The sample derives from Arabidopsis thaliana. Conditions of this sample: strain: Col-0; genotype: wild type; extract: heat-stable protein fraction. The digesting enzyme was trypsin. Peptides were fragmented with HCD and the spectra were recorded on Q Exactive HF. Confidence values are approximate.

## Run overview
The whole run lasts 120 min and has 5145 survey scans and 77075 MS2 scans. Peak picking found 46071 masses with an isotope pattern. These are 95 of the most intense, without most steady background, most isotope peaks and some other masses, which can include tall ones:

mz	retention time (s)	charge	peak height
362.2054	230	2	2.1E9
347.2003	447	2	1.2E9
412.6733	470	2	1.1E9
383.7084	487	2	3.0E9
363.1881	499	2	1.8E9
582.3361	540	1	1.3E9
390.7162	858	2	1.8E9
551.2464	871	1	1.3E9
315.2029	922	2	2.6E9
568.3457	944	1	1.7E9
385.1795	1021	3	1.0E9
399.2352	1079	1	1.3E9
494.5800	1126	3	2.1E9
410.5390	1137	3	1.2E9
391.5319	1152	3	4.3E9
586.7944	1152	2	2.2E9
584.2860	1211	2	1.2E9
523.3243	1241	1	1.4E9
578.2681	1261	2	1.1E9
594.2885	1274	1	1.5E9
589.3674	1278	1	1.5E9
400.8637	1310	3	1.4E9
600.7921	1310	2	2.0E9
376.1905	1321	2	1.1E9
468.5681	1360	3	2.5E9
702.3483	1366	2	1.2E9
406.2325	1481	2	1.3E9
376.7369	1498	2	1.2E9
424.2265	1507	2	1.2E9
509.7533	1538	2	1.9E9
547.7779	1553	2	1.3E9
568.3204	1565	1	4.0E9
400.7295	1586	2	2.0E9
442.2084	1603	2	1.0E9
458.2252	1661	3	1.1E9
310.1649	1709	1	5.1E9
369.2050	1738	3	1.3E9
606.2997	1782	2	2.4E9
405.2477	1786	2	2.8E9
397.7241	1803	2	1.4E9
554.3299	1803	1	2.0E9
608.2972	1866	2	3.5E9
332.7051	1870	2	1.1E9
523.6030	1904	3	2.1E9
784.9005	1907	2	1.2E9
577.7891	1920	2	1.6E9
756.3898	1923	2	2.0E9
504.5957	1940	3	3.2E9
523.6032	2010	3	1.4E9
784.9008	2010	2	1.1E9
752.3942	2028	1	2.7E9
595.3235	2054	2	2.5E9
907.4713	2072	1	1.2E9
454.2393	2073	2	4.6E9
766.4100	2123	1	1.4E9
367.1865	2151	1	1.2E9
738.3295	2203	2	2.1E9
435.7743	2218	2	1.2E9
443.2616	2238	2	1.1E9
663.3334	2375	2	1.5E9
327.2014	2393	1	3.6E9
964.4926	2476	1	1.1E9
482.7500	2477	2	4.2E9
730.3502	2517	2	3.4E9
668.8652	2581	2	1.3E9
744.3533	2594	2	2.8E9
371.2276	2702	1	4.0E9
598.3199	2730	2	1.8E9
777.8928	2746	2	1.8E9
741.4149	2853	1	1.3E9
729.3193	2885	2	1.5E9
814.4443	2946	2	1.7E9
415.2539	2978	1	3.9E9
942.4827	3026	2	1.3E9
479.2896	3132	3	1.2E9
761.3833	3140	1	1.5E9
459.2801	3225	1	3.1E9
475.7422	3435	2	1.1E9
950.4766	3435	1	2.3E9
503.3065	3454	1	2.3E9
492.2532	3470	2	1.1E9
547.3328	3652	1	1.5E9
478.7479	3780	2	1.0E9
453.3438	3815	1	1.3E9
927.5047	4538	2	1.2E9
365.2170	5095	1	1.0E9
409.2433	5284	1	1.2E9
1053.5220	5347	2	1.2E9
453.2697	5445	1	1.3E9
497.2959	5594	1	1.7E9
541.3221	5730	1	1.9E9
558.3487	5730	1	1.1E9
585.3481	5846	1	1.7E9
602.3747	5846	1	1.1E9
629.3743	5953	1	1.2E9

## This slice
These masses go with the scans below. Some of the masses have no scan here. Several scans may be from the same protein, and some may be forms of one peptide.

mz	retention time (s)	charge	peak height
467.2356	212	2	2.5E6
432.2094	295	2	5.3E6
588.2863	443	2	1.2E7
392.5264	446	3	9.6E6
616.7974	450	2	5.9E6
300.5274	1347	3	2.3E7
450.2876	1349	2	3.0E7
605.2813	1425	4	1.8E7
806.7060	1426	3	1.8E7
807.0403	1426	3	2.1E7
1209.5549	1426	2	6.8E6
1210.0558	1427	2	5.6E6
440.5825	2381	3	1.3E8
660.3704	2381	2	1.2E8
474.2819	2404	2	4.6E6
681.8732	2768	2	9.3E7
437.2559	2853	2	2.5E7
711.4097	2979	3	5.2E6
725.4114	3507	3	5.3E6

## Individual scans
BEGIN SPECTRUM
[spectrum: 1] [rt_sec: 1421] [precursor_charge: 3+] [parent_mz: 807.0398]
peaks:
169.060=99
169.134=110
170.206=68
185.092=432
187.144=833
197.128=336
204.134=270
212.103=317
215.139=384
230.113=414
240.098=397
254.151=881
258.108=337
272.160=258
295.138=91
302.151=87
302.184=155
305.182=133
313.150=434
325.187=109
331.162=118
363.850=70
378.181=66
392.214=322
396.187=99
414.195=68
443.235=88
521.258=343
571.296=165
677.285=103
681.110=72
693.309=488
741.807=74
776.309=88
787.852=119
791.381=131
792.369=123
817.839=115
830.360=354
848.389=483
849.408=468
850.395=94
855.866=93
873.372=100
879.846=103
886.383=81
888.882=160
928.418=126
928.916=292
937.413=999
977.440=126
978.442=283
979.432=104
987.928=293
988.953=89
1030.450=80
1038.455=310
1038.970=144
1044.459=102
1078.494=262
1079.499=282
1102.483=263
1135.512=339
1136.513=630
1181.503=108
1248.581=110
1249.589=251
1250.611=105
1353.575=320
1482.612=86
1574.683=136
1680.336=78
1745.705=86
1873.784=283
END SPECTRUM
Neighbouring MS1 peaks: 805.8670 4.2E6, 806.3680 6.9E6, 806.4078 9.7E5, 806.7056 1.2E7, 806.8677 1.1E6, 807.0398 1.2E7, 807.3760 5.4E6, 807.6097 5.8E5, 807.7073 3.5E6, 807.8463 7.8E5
Identified fragments: 204.134 = y2 +GK, 305.182 = y3 +T, 392.214 = y4 +S, 521.258 = y5 +E, 693.309 = y7 +GD, 830.360 = y8 +H, 1574.683 = y15, 787.852 = y15 2+, 888.882 = y17 2+ +SD, 1873.784 = y18 +P, 937.413 = y18 2+, 987.928 = y19 2+ +T, 1038.455 = y20 2+ +T, 215.139 = b2 +LT, 272.160 = b3 +G, 1102.483 = b11, 1136.513 = b23 2+, 928.418 = y18-H2O 2+, 928.916 = y18-NH3 2+, 979.432 = y19-NH3 2+, 197.128 = b2-H2O, 254.151 = b3-H2O, 325.187 = b4-H2O, 187.144 = a2, 185.092 = internal PS, 212.103 = internal TGA-H2O, 230.113 = internal TGA, 331.162 = internal TGAT
Sequences that fit:
  LTGATTPSDEETRASAHGDESTGK with an M+1 precursor (confidence 99%)
Protein: Late embryogenesis abundant protein At3g53040 (At3g53040, Q9LF88)

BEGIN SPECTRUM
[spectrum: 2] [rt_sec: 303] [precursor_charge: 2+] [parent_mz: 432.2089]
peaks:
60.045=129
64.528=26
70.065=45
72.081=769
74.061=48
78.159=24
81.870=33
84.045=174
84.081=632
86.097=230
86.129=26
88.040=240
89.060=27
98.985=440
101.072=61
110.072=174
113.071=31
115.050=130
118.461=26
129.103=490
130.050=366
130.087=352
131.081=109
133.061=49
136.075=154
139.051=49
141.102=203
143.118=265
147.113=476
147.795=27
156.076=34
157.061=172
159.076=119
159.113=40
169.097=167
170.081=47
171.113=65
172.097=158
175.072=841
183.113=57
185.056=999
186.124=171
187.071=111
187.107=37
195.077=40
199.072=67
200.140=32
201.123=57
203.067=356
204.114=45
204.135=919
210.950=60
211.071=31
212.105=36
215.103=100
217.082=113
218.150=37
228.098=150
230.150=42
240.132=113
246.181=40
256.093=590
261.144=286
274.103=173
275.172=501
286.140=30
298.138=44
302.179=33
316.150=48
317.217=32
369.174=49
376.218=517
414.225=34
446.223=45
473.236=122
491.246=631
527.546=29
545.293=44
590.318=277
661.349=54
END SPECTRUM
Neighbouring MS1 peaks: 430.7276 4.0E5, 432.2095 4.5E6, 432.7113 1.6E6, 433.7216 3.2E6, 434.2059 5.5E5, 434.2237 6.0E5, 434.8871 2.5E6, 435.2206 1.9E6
Identified fragments: 147.113 = y1 +K, 218.150 = y2 +A, 491.246 = y4 +D(cam)T, 590.318 = y5 +V, 661.349 = y6 +A, 203.067 = b2 +DS, 274.103 = b3 +A, 129.103 = y1-H2O, 130.087 = y1-NH3, 200.140 = y2-H2O, 201.123 = y2-NH3, 473.236 = y4-H2O, 185.056 = b2-H2O, 256.093 = b3-H2O, 88.040 = a1, 175.072 = a2, 131.081 = internal SA-CO, 143.118 = internal AV-CO, 159.076 = internal SA, 171.113 = internal AV, 60.045 = S immonium, 72.081 = V immonium, 74.061 = T immonium, 84.081 = K-NH3 immonium
Sequences that fit:
  DSAVD(cam)TAK (confidence 20%)
  DSAVDTAK(cam) (confidence 15%)
  another sequence or form (confidence 65%)
The doubt is over which residue is modified.
Protein: Late embryogenesis abundant protein At3g53040 (At3g53040, Q9LF88), if the peptide is right

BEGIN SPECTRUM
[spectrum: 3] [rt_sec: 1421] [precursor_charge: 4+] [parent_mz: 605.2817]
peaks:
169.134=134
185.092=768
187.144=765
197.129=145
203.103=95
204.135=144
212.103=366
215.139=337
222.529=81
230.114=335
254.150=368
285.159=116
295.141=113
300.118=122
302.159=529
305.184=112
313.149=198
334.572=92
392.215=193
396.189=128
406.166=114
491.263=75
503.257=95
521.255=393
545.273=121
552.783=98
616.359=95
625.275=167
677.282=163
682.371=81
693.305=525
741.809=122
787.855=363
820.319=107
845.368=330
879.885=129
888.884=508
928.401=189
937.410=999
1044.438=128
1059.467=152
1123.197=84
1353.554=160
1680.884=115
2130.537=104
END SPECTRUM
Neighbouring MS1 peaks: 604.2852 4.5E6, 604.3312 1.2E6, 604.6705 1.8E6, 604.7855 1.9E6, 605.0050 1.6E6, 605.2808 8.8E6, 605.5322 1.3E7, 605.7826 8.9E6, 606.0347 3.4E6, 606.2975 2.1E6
Identified fragments: 204.135 = y2 +GK, 305.184 = y3 +T, 392.215 = y4 +S, 521.255 = y5 +E, 693.305 = y7 +GD, 1059.467 = y11, 787.855 = y15 2+, 845.368 = y16 2+ +D, 888.884 = y17 2+ +S, 937.410 = y18 2+ +P, 625.275 = y18 3+, 215.139 = b2 +LT, 879.885 = y17-H2O 2+, 928.401 = y18-H2O 2+, 197.129 = b2-H2O, 254.150 = b3-H2O, 187.144 = a2, 185.092 = internal PS, 203.103 = internal TT, 212.103 = internal TGA-H2O, 230.114 = internal TGA, 300.118 = internal PSD
Sequences that fit:
  LTGATTPSDEETRASAHGDESTGK (confidence 90%)
Protein: Late embryogenesis abundant protein At3g53040 (At3g53040, Q9LF88)

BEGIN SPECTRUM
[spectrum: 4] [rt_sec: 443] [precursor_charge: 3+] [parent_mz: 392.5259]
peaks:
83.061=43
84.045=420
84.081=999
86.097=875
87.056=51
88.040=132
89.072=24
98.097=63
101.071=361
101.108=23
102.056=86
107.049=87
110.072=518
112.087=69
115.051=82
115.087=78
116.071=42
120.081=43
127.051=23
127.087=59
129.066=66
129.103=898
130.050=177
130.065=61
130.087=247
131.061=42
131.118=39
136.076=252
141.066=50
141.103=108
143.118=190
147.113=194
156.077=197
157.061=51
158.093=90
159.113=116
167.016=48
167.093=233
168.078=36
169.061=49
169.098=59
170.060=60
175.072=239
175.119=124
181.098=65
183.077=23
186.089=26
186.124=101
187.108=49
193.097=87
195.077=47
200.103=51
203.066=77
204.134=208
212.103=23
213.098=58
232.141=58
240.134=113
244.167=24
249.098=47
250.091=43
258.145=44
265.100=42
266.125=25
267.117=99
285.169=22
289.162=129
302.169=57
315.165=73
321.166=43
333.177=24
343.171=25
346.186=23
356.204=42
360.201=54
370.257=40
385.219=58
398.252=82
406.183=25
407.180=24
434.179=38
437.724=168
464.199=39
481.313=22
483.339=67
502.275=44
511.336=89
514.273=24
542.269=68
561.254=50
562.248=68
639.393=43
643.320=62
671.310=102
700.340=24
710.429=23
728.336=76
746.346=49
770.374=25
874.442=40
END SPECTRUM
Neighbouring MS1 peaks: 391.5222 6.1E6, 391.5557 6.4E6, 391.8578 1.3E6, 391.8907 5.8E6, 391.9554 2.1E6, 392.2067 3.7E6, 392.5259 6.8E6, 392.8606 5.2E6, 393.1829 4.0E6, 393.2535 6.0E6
Identified fragments: 147.113 = y1 +K, 204.134 = y2 +G, 333.177 = y3 +E, 167.093 = y3 2+, 874.442 = y8, 437.724 = y8 2+, 203.066 = b2 +DS, 129.103 = y1-H2O, 130.087 = y1-NH3, 186.124 = y2-H2O, 187.108 = y2-NH3, 315.165 = y3-H2O, 88.040 = a1, 175.072 = a2, 84.045 = E-H2O immonium, 84.081 = K-NH3 immonium, 101.071 = Q immonium, 101.108 = K immonium, 102.056 = E immonium, 112.087 = R-NH3 immonium
Sequences that fit:
  DSVAQRGEEGK (confidence 98%)
Protein: Late embryogenesis abundant protein At3g53040 (At3g53040, Q9LF88)

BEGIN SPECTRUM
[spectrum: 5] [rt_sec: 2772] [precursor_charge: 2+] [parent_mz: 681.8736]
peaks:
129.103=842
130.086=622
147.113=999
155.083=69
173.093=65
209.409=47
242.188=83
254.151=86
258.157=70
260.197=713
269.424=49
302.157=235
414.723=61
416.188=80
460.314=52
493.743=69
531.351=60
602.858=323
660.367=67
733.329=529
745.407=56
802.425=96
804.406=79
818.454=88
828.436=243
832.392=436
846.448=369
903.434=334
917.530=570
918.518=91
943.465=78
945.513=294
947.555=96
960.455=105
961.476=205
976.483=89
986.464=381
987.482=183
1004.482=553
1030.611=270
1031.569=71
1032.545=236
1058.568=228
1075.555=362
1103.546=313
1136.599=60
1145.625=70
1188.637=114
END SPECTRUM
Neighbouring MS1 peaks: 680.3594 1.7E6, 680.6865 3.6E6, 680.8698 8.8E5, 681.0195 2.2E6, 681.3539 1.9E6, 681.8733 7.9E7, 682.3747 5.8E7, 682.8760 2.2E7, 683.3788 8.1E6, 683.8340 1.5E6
Identified fragments: 147.113 = y1 +K, 260.197 = y2 +L, 460.314 = y4 +TV, 531.351 = y5 +A, 947.555 = y9, 602.858 = y11 2+ +TR, 416.188 = b3 +(carb)-DTR, 733.329 = b6 +PGY, 832.392 = b7 +V, 903.434 = b8 +A, 1004.482 = b9 +T, 1103.546 = b10 +V, 129.103 = y1-H2O, 130.086 = y1-NH3, 242.188 = y2-H2O, 986.464 = b9-H2O, 493.743 = b9-H2O 2+, 804.406 = a7, 976.483 = a9, 1075.555 = a10, 155.083 = internal PG, 173.093 = internal AT, 258.157 = internal TR
Sequences that fit:
  (carb)-DTRPGYVATVLK (confidence 80%)
  another sequence or form (confidence 20%)
Protein: Late embryogenesis abundant protein At3g53040 (At3g53040, Q9LF88), if the peptide is right

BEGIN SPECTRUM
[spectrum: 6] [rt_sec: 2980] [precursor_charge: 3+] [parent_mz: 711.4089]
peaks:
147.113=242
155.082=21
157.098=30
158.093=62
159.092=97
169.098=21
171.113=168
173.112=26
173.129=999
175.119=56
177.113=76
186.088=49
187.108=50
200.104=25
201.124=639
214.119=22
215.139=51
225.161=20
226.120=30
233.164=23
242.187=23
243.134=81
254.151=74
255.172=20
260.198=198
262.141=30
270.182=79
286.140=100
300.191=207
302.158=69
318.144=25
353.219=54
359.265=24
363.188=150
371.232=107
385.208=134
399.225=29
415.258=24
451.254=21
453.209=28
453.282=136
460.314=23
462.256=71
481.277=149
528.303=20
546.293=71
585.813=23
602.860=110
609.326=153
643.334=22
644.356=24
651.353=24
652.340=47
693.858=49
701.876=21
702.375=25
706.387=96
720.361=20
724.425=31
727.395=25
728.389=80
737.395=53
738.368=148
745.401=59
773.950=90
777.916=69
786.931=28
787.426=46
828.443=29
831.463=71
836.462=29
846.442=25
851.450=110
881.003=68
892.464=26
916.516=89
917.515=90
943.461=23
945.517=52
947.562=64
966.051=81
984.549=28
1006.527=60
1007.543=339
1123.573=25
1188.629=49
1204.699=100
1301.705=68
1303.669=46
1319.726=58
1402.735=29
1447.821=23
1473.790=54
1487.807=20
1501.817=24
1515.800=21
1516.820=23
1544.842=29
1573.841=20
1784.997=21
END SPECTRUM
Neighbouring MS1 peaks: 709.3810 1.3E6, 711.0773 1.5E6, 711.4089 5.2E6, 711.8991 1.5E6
Identified fragments: 147.113 = y1 +K, 260.198 = y2 +L, 359.265 = y3 +V, 460.314 = y4 +T, 947.562 = y9, 1204.699 = y11 +TR, 602.860 = y11 2+, 1319.726 = y12 +D, 1447.821 = y13 +K, 724.425 = y13 2+, 773.950 = y14 2+ +V, 831.463 = y15 2+ +D, 881.003 = y16 2+ +V, 916.516 = y17 2+ +A, 966.051 = y18 2+ +V, 201.124 = b2 +TV, 300.191 = b3 +V, 371.232 = b4 +A, 1501.817 = b14, 836.462 = b16 2+ +VA, 242.187 = y2-H2O, 1301.705 = y12-H2O, 651.353 = y12-H2O 2+, 353.219 = b4-H2O, 984.549 = b19-NH3 2+, 173.129 = a2, 155.082 = internal PG, 171.113 = internal VA, 270.182 = internal VVA, 286.140 = internal AVD, 318.144 = internal PGY, 385.208 = internal VAVD
Sequences that fit:
  TVVAVDVKDTRPGYVATVLK with an M+1 precursor (confidence 99%)
Protein: Late embryogenesis abundant protein At3g53040 (At3g53040, Q9LF88)

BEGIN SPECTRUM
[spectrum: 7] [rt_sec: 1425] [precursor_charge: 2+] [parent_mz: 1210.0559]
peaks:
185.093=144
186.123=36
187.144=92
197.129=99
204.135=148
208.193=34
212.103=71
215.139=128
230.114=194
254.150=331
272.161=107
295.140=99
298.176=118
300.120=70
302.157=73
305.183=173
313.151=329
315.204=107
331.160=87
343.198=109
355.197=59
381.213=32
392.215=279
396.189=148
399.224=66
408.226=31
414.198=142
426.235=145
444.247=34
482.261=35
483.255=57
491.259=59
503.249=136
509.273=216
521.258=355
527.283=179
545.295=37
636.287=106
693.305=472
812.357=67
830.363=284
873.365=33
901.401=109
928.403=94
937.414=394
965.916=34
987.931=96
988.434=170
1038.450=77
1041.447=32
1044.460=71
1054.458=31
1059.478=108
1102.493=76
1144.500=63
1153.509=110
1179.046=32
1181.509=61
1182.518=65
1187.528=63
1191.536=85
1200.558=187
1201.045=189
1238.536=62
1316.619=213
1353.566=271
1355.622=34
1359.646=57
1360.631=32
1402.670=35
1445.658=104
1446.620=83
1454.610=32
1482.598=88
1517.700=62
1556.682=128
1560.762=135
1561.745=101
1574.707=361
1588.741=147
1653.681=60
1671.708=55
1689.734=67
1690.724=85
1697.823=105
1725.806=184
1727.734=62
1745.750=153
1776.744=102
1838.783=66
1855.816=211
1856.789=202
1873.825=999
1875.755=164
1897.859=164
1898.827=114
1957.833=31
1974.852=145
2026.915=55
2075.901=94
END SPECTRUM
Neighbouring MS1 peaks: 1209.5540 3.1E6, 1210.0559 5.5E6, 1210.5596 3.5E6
Identified fragments: 204.135 = y2 +GK, 305.183 = y3 +T, 392.215 = y4 +S, 521.258 = y5 +E, 636.287 = y6 +D, 693.305 = y7 +G, 830.363 = y8 +H, 901.401 = y9 +A, 988.434 = y10 +S, 1059.478 = y11 +A, 1316.619 = y13 +TR, 1445.658 = y14 +E, 1574.707 = y15 +E, 1689.734 = y16 +D, 1873.825 = y18 +PS, 937.414 = y18 2+, 1974.852 = y19 +T, 987.931 = y19 2+, 2075.901 = y20 +T, 1038.450 = y20 2+, 215.139 = b2 +LT, 272.161 = b3 +G, 343.198 = b4 +A, 444.247 = b5 +T, 545.295 = b6 +T, 1102.493 = b11, 1359.646 = b13 +TR, 1517.700 = b15 +AS, 1588.741 = b16 +A, 1725.806 = b17 +H, 1897.859 = b19 +GD, 2026.915 = b20 +E, 186.123 = y2-H2O, 503.249 = y5-H2O, 812.357 = y8-H2O, 1556.682 = y15-H2O, 1671.708 = y16-H2O, 1855.816 = y18-H2O, 1856.789 = y18-NH3, 928.403 = y18-H2O 2+, 1957.833 = y19-NH3, 1144.500 = y23-NH3 2+, 197.129 = b2-H2O, 254.150 = b3-H2O, 426.235 = b5-H2O, 527.283 = b6-H2O, 187.144 = a2, 315.204 = a4, 1560.762 = a16, 1697.823 = a17, 1200.558 = parent-H2O 2+, 1201.045 = parent-NH3 2+, 185.093 = internal PS, 212.103 = internal TGA-H2O, 230.114 = internal TGA, 300.120 = internal PSD, 331.160 = internal TGAT, 1690.724 = y16 isotope
Sequences that fit:
  LTGATTPSDEETRASAHGDESTGK with an M+1 precursor (confidence 99%)
Protein: Late embryogenesis abundant protein At3g53040 (At3g53040, Q9LF88)

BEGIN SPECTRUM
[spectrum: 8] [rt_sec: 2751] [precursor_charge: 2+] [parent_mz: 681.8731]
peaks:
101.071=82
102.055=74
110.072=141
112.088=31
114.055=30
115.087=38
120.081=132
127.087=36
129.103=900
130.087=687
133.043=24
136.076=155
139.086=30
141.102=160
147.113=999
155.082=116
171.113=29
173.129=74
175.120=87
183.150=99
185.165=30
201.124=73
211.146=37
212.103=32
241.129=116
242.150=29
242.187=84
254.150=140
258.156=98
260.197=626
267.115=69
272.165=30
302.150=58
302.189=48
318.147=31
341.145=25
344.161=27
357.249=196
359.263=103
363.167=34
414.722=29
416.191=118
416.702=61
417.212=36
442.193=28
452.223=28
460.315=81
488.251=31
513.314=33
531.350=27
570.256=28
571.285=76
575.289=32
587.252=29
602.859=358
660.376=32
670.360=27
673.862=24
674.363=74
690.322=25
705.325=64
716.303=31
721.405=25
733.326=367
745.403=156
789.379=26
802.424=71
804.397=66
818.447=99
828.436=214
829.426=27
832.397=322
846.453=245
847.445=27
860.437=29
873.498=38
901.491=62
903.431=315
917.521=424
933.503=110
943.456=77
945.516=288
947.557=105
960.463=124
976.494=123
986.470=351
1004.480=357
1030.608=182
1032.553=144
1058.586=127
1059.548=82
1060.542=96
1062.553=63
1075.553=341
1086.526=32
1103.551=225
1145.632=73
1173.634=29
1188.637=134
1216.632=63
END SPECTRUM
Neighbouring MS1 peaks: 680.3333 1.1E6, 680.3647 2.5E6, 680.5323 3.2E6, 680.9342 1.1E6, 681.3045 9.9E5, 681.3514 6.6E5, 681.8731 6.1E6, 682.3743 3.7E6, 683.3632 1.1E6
Identified fragments: 147.113 = y1 +K, 260.197 = y2 +L, 359.263 = y3 +V, 460.315 = y4 +T, 531.350 = y5 +A, 947.557 = y9, 602.859 = y11 2+ +TR, 416.191 = b3 +(carb)-DTR, 570.256 = b5 +PG, 733.326 = b6 +Y, 832.397 = b7 +V, 416.702 = b7 2+, 903.431 = b8 +A, 452.223 = b8 2+, 1004.480 = b9 +T, 1103.551 = b10 +V, 1216.632 = b11 +L, 129.103 = y1-H2O, 130.087 = y1-NH3, 242.187 = y2-H2O, 716.303 = b6-NH3, 986.470 = b9-H2O, 1086.526 = b10-NH3, 804.397 = a7, 1075.553 = a10, 1188.637 = a11, 127.087 = internal PG-CO, 155.082 = internal PG, 171.113 = internal VA, 173.129 = internal TV-CO, 201.124 = internal TV, 258.156 = internal TR, 318.147 = internal PGY, 417.212 = internal PGYV, 488.251 = internal PGYVA, 112.088 = R-NH3 immonium, 136.076 = Y immonium
Sequences that fit:
  (carb)-DTRPGYVATVLK (confidence 35%)
  another sequence or form (confidence 65%)
Protein: Late embryogenesis abundant protein At3g53040 (At3g53040, Q9LF88), if the peptide is right

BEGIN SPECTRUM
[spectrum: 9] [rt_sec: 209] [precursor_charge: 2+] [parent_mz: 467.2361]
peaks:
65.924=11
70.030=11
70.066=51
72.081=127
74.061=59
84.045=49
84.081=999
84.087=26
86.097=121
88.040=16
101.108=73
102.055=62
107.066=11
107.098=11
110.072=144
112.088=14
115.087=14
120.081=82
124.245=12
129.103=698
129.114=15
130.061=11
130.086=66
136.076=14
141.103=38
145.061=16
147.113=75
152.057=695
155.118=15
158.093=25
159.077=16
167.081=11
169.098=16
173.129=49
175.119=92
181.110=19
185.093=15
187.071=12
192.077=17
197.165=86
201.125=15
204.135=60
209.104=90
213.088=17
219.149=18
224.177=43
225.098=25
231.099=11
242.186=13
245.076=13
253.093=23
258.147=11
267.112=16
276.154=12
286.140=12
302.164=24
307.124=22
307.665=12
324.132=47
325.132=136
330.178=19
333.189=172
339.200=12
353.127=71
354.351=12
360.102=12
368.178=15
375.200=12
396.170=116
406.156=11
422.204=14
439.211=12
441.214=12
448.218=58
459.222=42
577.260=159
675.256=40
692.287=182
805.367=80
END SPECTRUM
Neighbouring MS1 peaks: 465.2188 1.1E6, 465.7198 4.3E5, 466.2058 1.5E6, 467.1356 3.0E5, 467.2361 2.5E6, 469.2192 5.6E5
Identified fragments: 175.119 = y1 +R, 333.189 = y3 +AS, 448.218 = y4 +D, 577.260 = y5 +E, 692.287 = y6 +D, 805.367 = y7 +L, 242.186 = b2 +KL, 158.093 = y1-NH3, 675.256 = y6-NH3, 224.177 = b2-H2O, 339.200 = b3-H2O, 101.108 = a1, 84.045 = E-H2O immonium, 84.081 = K-NH3 immonium, 86.097 = L/I immonium, 88.040 = D immonium, 102.055 = E immonium, 112.088 = R-NH3 immonium, 129.114 = R immonium
Sequences that fit:
  KLDEDASR (confidence 99%)
Protein: Late embryogenesis abundant protein At3g53040 (At3g53040, Q9LF88)

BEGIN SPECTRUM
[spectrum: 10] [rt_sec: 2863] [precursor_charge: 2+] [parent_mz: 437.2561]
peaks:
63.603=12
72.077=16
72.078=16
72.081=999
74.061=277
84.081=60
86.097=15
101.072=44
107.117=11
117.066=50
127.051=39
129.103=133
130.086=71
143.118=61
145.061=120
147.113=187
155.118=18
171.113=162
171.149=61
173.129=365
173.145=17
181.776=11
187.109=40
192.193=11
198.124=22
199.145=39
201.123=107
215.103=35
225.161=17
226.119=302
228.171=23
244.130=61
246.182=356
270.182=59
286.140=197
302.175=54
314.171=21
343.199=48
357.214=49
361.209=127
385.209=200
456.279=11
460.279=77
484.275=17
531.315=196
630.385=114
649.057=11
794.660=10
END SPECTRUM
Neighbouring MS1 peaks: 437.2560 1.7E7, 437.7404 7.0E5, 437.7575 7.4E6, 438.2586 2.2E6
Identified fragments: 147.113 = y1 +K, 246.182 = y2 +V, 361.209 = y3 +D, 460.279 = y4 +V, 531.315 = y5 +A, 630.385 = y6 +V, 145.061 = b1 +(carb)-T, 244.130 = b2 +V, 343.199 = b3 +V, 129.103 = y1-H2O, 130.086 = y1-NH3, 228.171 = y2-H2O, 226.119 = b2-H2O, 117.066 = a1, 143.118 = internal VA-CO, 171.113 = internal VA, 171.149 = internal VV-CO, 187.109 = internal VD-CO, 199.145 = internal VV, 215.103 = internal VD, 270.182 = internal VVA, 286.140 = internal AVD, 314.171 = internal VDV, 385.209 = internal VAVD, 72.081 = V immonium, 74.061 = T immonium, 84.081 = K-NH3 immonium
Sequences that fit:
  (carb)-TVVAVDVK (confidence 90%)
Protein: Late embryogenesis abundant protein At3g53040 (At3g53040, Q9LF88)

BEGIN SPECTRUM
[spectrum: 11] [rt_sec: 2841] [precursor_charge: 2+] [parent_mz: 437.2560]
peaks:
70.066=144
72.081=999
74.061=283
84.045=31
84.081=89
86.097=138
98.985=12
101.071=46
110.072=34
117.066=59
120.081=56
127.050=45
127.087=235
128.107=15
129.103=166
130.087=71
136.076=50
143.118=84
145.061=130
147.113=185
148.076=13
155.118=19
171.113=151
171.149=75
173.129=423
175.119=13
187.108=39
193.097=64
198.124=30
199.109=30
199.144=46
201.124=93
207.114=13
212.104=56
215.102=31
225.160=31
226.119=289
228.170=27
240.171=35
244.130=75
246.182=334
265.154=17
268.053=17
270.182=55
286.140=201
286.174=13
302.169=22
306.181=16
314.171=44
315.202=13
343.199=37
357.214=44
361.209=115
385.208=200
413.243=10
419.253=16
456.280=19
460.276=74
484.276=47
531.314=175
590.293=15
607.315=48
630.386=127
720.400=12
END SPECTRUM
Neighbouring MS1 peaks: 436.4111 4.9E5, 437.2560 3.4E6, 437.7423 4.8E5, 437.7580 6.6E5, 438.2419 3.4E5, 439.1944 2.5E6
Same precursor as scan 10 and at about the same time. The peaks in common include scan 10's b2, b3, y1, y2, y3, y4, y5 and y6.
Identified fragments: 147.113 = y1 +K, 246.182 = y2 +V, 361.209 = y3 +D, 460.276 = y4 +V, 531.314 = y5 +A, 630.386 = y6 +V, 145.061 = b1 +(carb)-T, 244.130 = b2 +V, 343.199 = b3 +V, 129.103 = y1-H2O, 130.087 = y1-NH3, 228.170 = y2-H2O, 226.119 = b2-H2O, 117.066 = a1, 315.202 = a3, 143.118 = internal VA-CO, 171.113 = internal VA, 171.149 = internal VV-CO, 187.108 = internal VD-CO, 199.144 = internal VV, 215.102 = internal VD, 270.182 = internal VVA, 286.140 = internal AVD, 314.171 = internal VDV, 385.208 = internal VAVD, 72.081 = V immonium, 74.061 = T immonium, 84.081 = K-NH3 immonium
Sequences that fit:
  (carb)-TVVAVDVK (confidence 90%)
Protein: Late embryogenesis abundant protein At3g53040 (At3g53040, Q9LF88)

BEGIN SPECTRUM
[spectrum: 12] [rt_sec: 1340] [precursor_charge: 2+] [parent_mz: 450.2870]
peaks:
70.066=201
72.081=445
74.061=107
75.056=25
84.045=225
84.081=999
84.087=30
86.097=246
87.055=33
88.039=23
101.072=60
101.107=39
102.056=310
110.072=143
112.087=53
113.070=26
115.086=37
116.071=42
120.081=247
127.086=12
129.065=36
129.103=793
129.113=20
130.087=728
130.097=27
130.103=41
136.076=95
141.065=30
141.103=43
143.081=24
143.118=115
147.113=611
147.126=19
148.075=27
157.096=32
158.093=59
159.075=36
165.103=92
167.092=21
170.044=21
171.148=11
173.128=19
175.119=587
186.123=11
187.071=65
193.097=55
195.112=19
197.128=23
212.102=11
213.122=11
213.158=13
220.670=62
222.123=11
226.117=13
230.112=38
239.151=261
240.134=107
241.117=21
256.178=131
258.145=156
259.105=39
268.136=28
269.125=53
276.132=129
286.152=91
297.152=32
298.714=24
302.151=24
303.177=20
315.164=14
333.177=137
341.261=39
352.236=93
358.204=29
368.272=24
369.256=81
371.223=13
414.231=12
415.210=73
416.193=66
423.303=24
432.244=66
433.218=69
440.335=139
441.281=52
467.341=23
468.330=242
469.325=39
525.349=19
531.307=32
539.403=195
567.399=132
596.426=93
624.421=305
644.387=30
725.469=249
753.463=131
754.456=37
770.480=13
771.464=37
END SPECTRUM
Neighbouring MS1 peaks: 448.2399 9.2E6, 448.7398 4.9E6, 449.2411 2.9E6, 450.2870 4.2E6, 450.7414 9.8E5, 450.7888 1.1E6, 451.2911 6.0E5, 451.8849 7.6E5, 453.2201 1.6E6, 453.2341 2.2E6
Identified fragments: 147.113 = y1 +K, 333.177 = y3 +GE, 432.244 = y4 +V, 256.178 = b2 +VR, 468.330 = b4 +IV, 567.399 = b5 +V, 624.421 = b6 +G, 753.463 = b7 +E, 129.103 = y1-H2O, 130.087 = y1-NH3, 258.145 = y2-H2O, 315.164 = y3-H2O, 414.231 = y4-H2O, 239.151 = b2-NH3, 352.236 = b3-NH3, 440.335 = a4, 539.403 = a5, 596.426 = a6, 725.469 = a7, 441.281 = parent-H2O 2+, 72.081 = V immonium, 84.045 = E-H2O immonium, 84.081 = K-NH3 immonium, 86.097 = L/I immonium, 101.107 = K immonium, 102.056 = E immonium, 112.087 = R-NH3 immonium, 129.113 = R immonium
Sequences that fit:
  VRIVVGEK (confidence 99%)
Protein: Late embryogenesis abundant protein At3g53040 (At3g53040, Q9LF88)

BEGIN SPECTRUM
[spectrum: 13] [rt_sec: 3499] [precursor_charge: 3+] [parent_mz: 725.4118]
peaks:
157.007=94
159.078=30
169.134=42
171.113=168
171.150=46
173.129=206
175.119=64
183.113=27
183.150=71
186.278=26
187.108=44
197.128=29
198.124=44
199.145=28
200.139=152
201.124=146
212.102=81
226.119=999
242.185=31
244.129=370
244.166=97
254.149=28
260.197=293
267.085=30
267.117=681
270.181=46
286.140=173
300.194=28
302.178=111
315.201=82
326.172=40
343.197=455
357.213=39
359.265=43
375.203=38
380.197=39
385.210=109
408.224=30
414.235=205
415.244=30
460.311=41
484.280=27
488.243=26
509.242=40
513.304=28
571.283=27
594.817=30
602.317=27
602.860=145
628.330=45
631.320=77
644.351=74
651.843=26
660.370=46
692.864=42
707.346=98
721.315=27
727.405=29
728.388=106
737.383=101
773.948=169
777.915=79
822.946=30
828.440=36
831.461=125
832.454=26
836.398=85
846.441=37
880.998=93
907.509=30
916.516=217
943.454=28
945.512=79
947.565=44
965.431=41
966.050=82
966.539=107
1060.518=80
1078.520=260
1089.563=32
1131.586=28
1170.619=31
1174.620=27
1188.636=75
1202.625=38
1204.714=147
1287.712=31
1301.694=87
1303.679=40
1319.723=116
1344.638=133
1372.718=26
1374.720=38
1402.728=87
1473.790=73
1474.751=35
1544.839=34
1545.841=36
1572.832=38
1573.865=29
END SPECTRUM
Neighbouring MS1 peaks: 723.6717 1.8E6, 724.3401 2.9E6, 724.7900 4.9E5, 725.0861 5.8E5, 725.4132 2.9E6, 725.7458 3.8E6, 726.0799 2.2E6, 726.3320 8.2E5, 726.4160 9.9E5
Identified fragments: 260.197 = y2 +LK, 359.265 = y3 +V, 460.311 = y4 +T, 947.565 = y9, 1204.714 = y11 +TR, 602.860 = y11 2+, 1319.723 = y12 +D, 660.370 = y12 2+, 773.948 = y14 2+ +VK, 831.461 = y15 2+ +D, 880.998 = y16 2+ +V, 916.516 = y17 2+ +A, 966.050 = y18 2+ +V, 244.129 = b2 +(carb)-TV, 343.197 = b3 +V, 414.235 = b4 +A, 513.304 = b5 +V, 628.330 = b6 +D, 727.405 = b7 +V, 242.185 = y2-H2O, 822.946 = y15-NH3 2+, 907.509 = y17-H2O 2+, 226.119 = b2-H2O, 315.201 = a3, 171.113 = internal VA, 171.150 = internal VV-CO, 173.129 = internal TV-CO, 183.113 = internal TV-H2O, 199.145 = internal VV, 201.124 = internal TV, 270.181 = internal VVA, 286.140 = internal AVD, 385.210 = internal VAVD
Sequences that fit:
  (carb)-TVVAVDVKDTRPGYVATVLK (confidence 90%)
Protein: Late embryogenesis abundant protein At3g53040 (At3g53040, Q9LF88)

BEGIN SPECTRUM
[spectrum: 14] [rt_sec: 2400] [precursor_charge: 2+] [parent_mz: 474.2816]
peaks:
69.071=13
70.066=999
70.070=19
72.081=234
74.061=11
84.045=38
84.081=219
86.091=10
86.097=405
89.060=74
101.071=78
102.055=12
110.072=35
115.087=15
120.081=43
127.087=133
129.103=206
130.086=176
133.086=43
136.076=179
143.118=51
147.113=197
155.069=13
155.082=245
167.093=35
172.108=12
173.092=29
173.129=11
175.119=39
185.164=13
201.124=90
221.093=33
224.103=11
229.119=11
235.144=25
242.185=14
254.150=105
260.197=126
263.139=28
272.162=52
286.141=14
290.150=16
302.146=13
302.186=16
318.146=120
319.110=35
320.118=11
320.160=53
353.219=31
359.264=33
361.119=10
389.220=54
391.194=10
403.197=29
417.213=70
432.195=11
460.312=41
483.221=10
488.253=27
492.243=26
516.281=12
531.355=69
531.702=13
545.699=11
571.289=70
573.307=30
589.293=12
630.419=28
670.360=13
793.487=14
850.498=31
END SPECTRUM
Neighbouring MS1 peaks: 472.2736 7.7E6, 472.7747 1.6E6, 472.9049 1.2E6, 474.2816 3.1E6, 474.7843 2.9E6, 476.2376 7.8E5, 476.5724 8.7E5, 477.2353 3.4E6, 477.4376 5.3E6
Relative to scan 13, this peptide measures about 1226.66 Da lighter. The peaks in common include that scan's y2, y3 and y4.
Identified fragments: 147.113 = y1 +K, 260.197 = y2 +L, 359.264 = y3 +V, 460.312 = y4 +T, 531.355 = y5 +A, 630.419 = y6 +V, 793.487 = y7 +Y, 850.498 = y8 +G, 155.082 = b2 +PG, 318.146 = b3 +Y, 417.213 = b4 +V, 488.253 = b5 +A, 589.293 = b6 +T, 129.103 = y1-H2O, 130.086 = y1-NH3, 242.185 = y2-H2O, 571.289 = b6-H2O, 670.360 = b7-H2O, 127.087 = a2, 290.150 = a3, 389.220 = a4, 173.092 = internal AT, 173.129 = internal TV-CO, 201.124 = internal TV, 221.093 = internal GY, 235.144 = internal YV-CO, 254.150 = internal VAT-H2O, 263.139 = internal YV, 272.162 = internal VAT, 320.160 = internal GYV, 70.066 = P immonium, 72.081 = V immonium, 74.061 = T immonium, 84.081 = K-NH3 immonium, 86.097 = L/I immonium, 136.076 = Y immonium
Sequences that fit:
  PGYVATVLK (confidence 99%)
Protein: Late embryogenesis abundant protein At3g53040 (At3g53040, Q9LF88)

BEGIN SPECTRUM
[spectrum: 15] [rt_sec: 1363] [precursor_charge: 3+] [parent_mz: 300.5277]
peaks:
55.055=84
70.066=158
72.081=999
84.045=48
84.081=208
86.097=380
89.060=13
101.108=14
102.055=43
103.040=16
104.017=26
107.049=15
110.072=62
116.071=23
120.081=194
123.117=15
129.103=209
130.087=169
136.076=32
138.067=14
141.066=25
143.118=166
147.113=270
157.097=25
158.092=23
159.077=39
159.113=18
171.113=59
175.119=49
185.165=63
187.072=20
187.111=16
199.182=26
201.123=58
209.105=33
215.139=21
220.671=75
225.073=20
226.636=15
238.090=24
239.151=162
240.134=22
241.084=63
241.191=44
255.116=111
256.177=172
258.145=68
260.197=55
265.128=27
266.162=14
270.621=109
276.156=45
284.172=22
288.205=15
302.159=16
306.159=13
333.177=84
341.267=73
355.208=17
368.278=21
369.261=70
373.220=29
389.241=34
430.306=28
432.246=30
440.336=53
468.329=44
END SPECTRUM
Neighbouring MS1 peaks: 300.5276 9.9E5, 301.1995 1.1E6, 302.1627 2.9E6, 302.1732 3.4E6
The same neutral mass as scan 12, at another charge and at about the same time. Shared peaks include that scan's b2, b4, y1, y3 and y4.
Identified fragments: 147.113 = y1 +K, 276.156 = y2 +E, 333.177 = y3 +G, 432.246 = y4 +V, 266.162 = y5 2+ +V, 256.177 = b2 +VR, 369.261 = b3 +I, 468.329 = b4 +V, 129.103 = y1-H2O, 130.087 = y1-NH3, 258.145 = y2-H2O, 239.151 = b2-NH3, 341.267 = a3, 440.336 = a4, 157.097 = internal VG, 159.077 = internal GE-CO, 187.072 = internal GE, 72.081 = V immonium, 84.045 = E-H2O immonium, 84.081 = K-NH3 immonium, 86.097 = L/I immonium, 101.108 = K immonium, 102.055 = E immonium
Sequences that fit:
  VRIVVGEK (confidence 99%)
Protein: Late embryogenesis abundant protein At3g53040 (At3g53040, Q9LF88)

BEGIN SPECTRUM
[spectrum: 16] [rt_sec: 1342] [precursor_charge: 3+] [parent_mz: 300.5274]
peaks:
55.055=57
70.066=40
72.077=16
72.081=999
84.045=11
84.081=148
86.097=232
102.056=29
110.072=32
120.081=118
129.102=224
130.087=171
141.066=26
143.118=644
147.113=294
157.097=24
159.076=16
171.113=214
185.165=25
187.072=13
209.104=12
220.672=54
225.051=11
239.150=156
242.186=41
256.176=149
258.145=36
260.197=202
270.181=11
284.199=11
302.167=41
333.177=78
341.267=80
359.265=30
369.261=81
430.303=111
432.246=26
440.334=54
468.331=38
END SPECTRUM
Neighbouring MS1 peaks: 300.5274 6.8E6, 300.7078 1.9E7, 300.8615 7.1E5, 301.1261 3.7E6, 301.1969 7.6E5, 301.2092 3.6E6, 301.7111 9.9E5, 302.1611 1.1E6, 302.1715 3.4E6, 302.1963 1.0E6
The same precursor as scan 15 and at about the same time. The peaks in common include scan 15's b2, b3, b4, y1, y3 and y4.
Identified fragments: 147.113 = y1 +K, 333.177 = y3 +GE, 432.246 = y4 +V, 256.176 = b2 +VR, 369.261 = b3 +I, 468.331 = b4 +V, 129.102 = y1-H2O, 130.087 = y1-NH3, 258.145 = y2-H2O, 239.150 = b2-NH3, 120.081 = b2-NH3 2+, 341.267 = a3, 440.334 = a4, 157.097 = internal VG, 159.076 = internal GE-CO, 187.072 = internal GE, 72.081 = V immonium, 84.045 = E-H2O immonium, 84.081 = K-NH3 immonium, 86.097 = L/I immonium, 102.056 = E immonium
Sequences that fit:
  VRIVVGEK (confidence 99%)
Protein: Late embryogenesis abundant protein At3g53040 (At3g53040, Q9LF88)

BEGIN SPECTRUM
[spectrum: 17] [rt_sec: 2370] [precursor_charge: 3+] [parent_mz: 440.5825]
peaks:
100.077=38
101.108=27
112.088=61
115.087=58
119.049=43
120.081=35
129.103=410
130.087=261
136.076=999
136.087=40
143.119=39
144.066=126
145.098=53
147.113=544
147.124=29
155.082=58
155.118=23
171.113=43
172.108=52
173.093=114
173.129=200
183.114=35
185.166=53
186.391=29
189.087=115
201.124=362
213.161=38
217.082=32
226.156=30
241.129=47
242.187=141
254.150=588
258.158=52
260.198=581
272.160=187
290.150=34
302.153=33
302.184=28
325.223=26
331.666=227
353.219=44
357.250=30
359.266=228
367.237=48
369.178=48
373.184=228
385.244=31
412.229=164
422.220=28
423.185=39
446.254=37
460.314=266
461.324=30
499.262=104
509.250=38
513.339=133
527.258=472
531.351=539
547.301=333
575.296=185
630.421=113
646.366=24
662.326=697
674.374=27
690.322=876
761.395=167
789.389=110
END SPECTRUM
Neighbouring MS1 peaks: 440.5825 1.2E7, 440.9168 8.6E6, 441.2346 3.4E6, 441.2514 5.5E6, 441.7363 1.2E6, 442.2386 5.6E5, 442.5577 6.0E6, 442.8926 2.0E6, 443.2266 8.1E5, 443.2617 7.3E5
Compared with scan 14, the neutral mass is about 372.18 Da heavier. Shared peaks include scan 14's y1, y2, y3, y4, y5 and y6. Shifted by that mass: that scan's b2 to 527.258 (b5 here), b3 to 690.322 (b6 here), b4 to 789.389 (b7 here).
Identified fragments: 147.113 = y1 +K, 260.198 = y2 +L, 359.266 = y3 +V, 460.314 = y4 +T, 531.351 = y5 +A, 630.421 = y6 +V, 217.082 = b2 +DT, 373.184 = b3 +R, 527.258 = b5 +PG, 690.322 = b6 +Y, 789.389 = b7 +V, 129.103 = y1-H2O, 130.087 = y1-NH3, 242.187 = y2-H2O, 513.339 = y5-H2O, 509.250 = b5-H2O, 189.087 = a2, 499.262 = a5, 662.326 = a6, 761.395 = a7, 143.119 = internal VA-CO, 145.098 = internal AT-CO, 155.082 = internal PG, 171.113 = internal VA, 173.093 = internal AT, 173.129 = internal TV-CO, 183.114 = internal TV-H2O, 185.166 = internal VL-CO, 201.124 = internal TV, 213.161 = internal VL, 254.150 = internal VAT-H2O, 258.158 = internal TR, 272.160 = internal VAT, 385.244 = internal ATVL, 412.229 = internal TRPG, 101.108 = K immonium, 112.088 = R-NH3 immonium, 136.076 = Y immonium
Sequences that fit:
  DTRPGYVATVLK (confidence 99%)
Protein: Late embryogenesis abundant protein At3g53040 (At3g53040, Q9LF88)

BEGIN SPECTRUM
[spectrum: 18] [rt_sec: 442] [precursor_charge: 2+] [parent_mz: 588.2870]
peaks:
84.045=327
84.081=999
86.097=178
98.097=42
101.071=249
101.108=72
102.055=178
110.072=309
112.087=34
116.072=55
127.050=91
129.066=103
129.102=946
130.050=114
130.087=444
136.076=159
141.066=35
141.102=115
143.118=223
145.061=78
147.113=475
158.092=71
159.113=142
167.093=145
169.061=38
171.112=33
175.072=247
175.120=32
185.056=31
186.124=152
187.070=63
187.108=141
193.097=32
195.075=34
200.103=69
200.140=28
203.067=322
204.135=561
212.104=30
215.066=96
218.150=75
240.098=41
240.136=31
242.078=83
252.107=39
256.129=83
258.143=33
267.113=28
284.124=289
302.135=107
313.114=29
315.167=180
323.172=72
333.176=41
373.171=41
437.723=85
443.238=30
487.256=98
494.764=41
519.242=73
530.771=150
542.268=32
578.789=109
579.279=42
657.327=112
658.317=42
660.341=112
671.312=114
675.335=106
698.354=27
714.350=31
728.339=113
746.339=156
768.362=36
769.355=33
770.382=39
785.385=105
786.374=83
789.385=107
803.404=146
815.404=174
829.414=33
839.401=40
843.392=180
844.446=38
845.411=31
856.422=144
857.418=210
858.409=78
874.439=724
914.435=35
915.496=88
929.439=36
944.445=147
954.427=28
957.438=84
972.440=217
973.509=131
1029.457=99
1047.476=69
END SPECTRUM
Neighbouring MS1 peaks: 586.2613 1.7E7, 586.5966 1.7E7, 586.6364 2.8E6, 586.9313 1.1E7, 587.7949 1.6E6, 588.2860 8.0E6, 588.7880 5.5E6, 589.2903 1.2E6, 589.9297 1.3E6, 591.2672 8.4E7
Same neutral mass as scan 4, in a different charge state and at about the same time. Recurring here: that scan's b2, y1, y2, y3, y8 and y8 2+.
Identified fragments: 147.113 = y1 +K, 204.135 = y2 +G, 333.176 = y3 +E, 519.242 = y5 +GE, 675.335 = y6 +R, 803.404 = y7 +Q, 874.439 = y8 +A, 437.723 = y8 2+, 973.509 = y9 +V, 487.256 = y9 2+, 530.771 = y10 2+ +S, 203.067 = b2 +DS, 302.135 = b3 +V, 373.171 = b4 +A, 657.327 = b6 +QR, 714.350 = b7 +G, 843.392 = b8 +E, 972.440 = b9 +E, 1029.457 = b10 +G, 129.102 = y1-H2O, 130.087 = y1-NH3, 186.124 = y2-H2O, 187.108 = y2-NH3, 315.167 = y3-H2O, 658.317 = y6-NH3, 785.385 = y7-H2O, 786.374 = y7-NH3, 856.422 = y8-H2O, 857.418 = y8-NH3, 185.056 = b2-H2O, 284.124 = b3-H2O, 954.427 = b9-H2O, 175.072 = a2, 815.404 = a8, 944.445 = a9, 579.279 = parent-H2O 2+, 143.118 = internal VA-CO, 169.061 = internal GE-H2O, 171.112 = internal VA, 187.070 = internal GE, 200.103 = internal AQ, 240.136 = internal SVA-H2O, 258.143 = internal SVA, 84.045 = E-H2O immonium, 84.081 = K-NH3 immonium, 101.071 = Q immonium, 101.108 = K immonium, 102.055 = E immonium, 112.087 = R-NH3 immonium
Sequences that fit:
  DSVAQRGEEGK (confidence 99%)
Protein: Late embryogenesis abundant protein At3g53040 (At3g53040, Q9LF88)

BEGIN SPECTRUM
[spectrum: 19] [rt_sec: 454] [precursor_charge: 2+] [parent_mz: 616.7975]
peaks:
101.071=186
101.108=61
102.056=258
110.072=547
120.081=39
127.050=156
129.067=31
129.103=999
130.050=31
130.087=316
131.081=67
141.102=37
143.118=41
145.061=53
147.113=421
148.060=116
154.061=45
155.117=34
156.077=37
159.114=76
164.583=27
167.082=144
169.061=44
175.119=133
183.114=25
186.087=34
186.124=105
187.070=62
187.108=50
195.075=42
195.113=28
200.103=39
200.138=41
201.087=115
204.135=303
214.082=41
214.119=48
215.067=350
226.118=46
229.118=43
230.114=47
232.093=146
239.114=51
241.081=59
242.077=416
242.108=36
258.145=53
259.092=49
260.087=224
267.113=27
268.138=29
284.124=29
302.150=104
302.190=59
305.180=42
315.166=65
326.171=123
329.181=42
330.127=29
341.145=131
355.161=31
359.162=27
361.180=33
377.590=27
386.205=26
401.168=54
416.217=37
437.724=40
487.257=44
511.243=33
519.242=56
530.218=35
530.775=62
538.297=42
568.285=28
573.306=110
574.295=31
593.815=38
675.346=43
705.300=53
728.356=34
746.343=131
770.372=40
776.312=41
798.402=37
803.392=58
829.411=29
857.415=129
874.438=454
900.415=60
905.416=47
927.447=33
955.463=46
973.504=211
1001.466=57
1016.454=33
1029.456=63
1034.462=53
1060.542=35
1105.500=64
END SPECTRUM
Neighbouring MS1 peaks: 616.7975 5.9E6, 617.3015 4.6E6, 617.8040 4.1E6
Relative to scan 18, this peptide measures about 57.02 Da heavier. Shared peaks include scan 18's y5, y6, y7, y8, y8 2+, y9, y9 2+ and y10 2+. Moved by the same mass: scan 18's b2 to 260.087, b3 to 359.162, b8 to 900.415, b9 to 1029.456.
Identified fragments: 147.113 = y1 +K, 204.135 = y2 +G, 519.242 = y5 +GEE, 675.346 = y6 +R, 803.392 = y7 +Q, 874.438 = y8 +A, 437.724 = y8 2+, 973.504 = y9 +V, 487.257 = y9 2+, 1060.542 = y10 +S, 530.775 = y10 2+, 260.087 = b2 +(cam)-DS, 359.162 = b3 +V, 900.415 = b8, 1029.456 = b9 +E, 129.103 = y1-H2O, 130.087 = y1-NH3, 186.124 = y2-H2O, 187.108 = y2-NH3, 315.166 = y3-H2O, 857.415 = y8-NH3, 242.077 = b2-H2O, 341.145 = b3-H2O, 145.061 = a1, 232.093 = a2, 1001.466 = a9, 258.145 = internal SVA, 386.205 = internal SVAQ, 101.071 = Q immonium, 101.108 = K immonium, 102.056 = E immonium
Sequences that fit:
  (cam)-DSVAQRGEEGK (confidence 60%)
  D(cam)SVAQRGEEGK (confidence 30%)
The doubt is over which residue is modified.
Protein: Late embryogenesis abundant protein At3g53040 (At3g53040, Q9LF88)

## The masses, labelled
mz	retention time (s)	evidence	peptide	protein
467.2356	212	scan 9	KLDEDASR	At3g53040
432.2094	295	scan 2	DSAVD(cam)TAK (only a guess)	At3g53040, if the peptide is right
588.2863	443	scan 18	DSVAQRGEEGK	At3g53040
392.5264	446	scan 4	DSVAQRGEEGK	At3g53040
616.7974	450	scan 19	(cam)-DSVAQRGEEGK (site uncertain)	At3g53040
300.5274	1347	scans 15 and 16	VRIVVGEK	At3g53040
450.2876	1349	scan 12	VRIVVGEK	At3g53040
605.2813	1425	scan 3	LTGATTPSDEETRASAHGDESTGK	At3g53040
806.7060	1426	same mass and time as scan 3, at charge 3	LTGATTPSDEETRASAHGDESTGK	At3g53040
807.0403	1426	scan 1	LTGATTPSDEETRASAHGDESTGK with an M+1 precursor	At3g53040
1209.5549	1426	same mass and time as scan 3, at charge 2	LTGATTPSDEETRASAHGDESTGK	At3g53040
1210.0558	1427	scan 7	LTGATTPSDEETRASAHGDESTGK with an M+1 precursor	At3g53040
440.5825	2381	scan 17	DTRPGYVATVLK	At3g53040
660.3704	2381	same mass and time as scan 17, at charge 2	DTRPGYVATVLK	At3g53040
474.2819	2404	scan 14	PGYVATVLK	At3g53040
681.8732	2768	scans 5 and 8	(carb)-DTRPGYVATVLK (uncertain)	At3g53040, if the peptide is right
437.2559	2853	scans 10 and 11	(carb)-TVVAVDVK	At3g53040
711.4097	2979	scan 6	TVVAVDVKDTRPGYVATVLK with an M+1 precursor	At3g53040
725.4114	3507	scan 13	(carb)-TVVAVDVKDTRPGYVATVLK	At3g53040

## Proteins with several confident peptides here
- Scans 1, 3, 4, 6, 7, 9, 10, 11, 12, 13, 14, 15, 16, 17, 18 and 19: 8 peptides of Late embryogenesis abundant protein At3g53040 (At3g53040, Q9LF88). These scans cover residues 352-359, 377-387, 405-448 and 470-477 of its 479 residues. Scans 2, 5 and 8 may belong here too.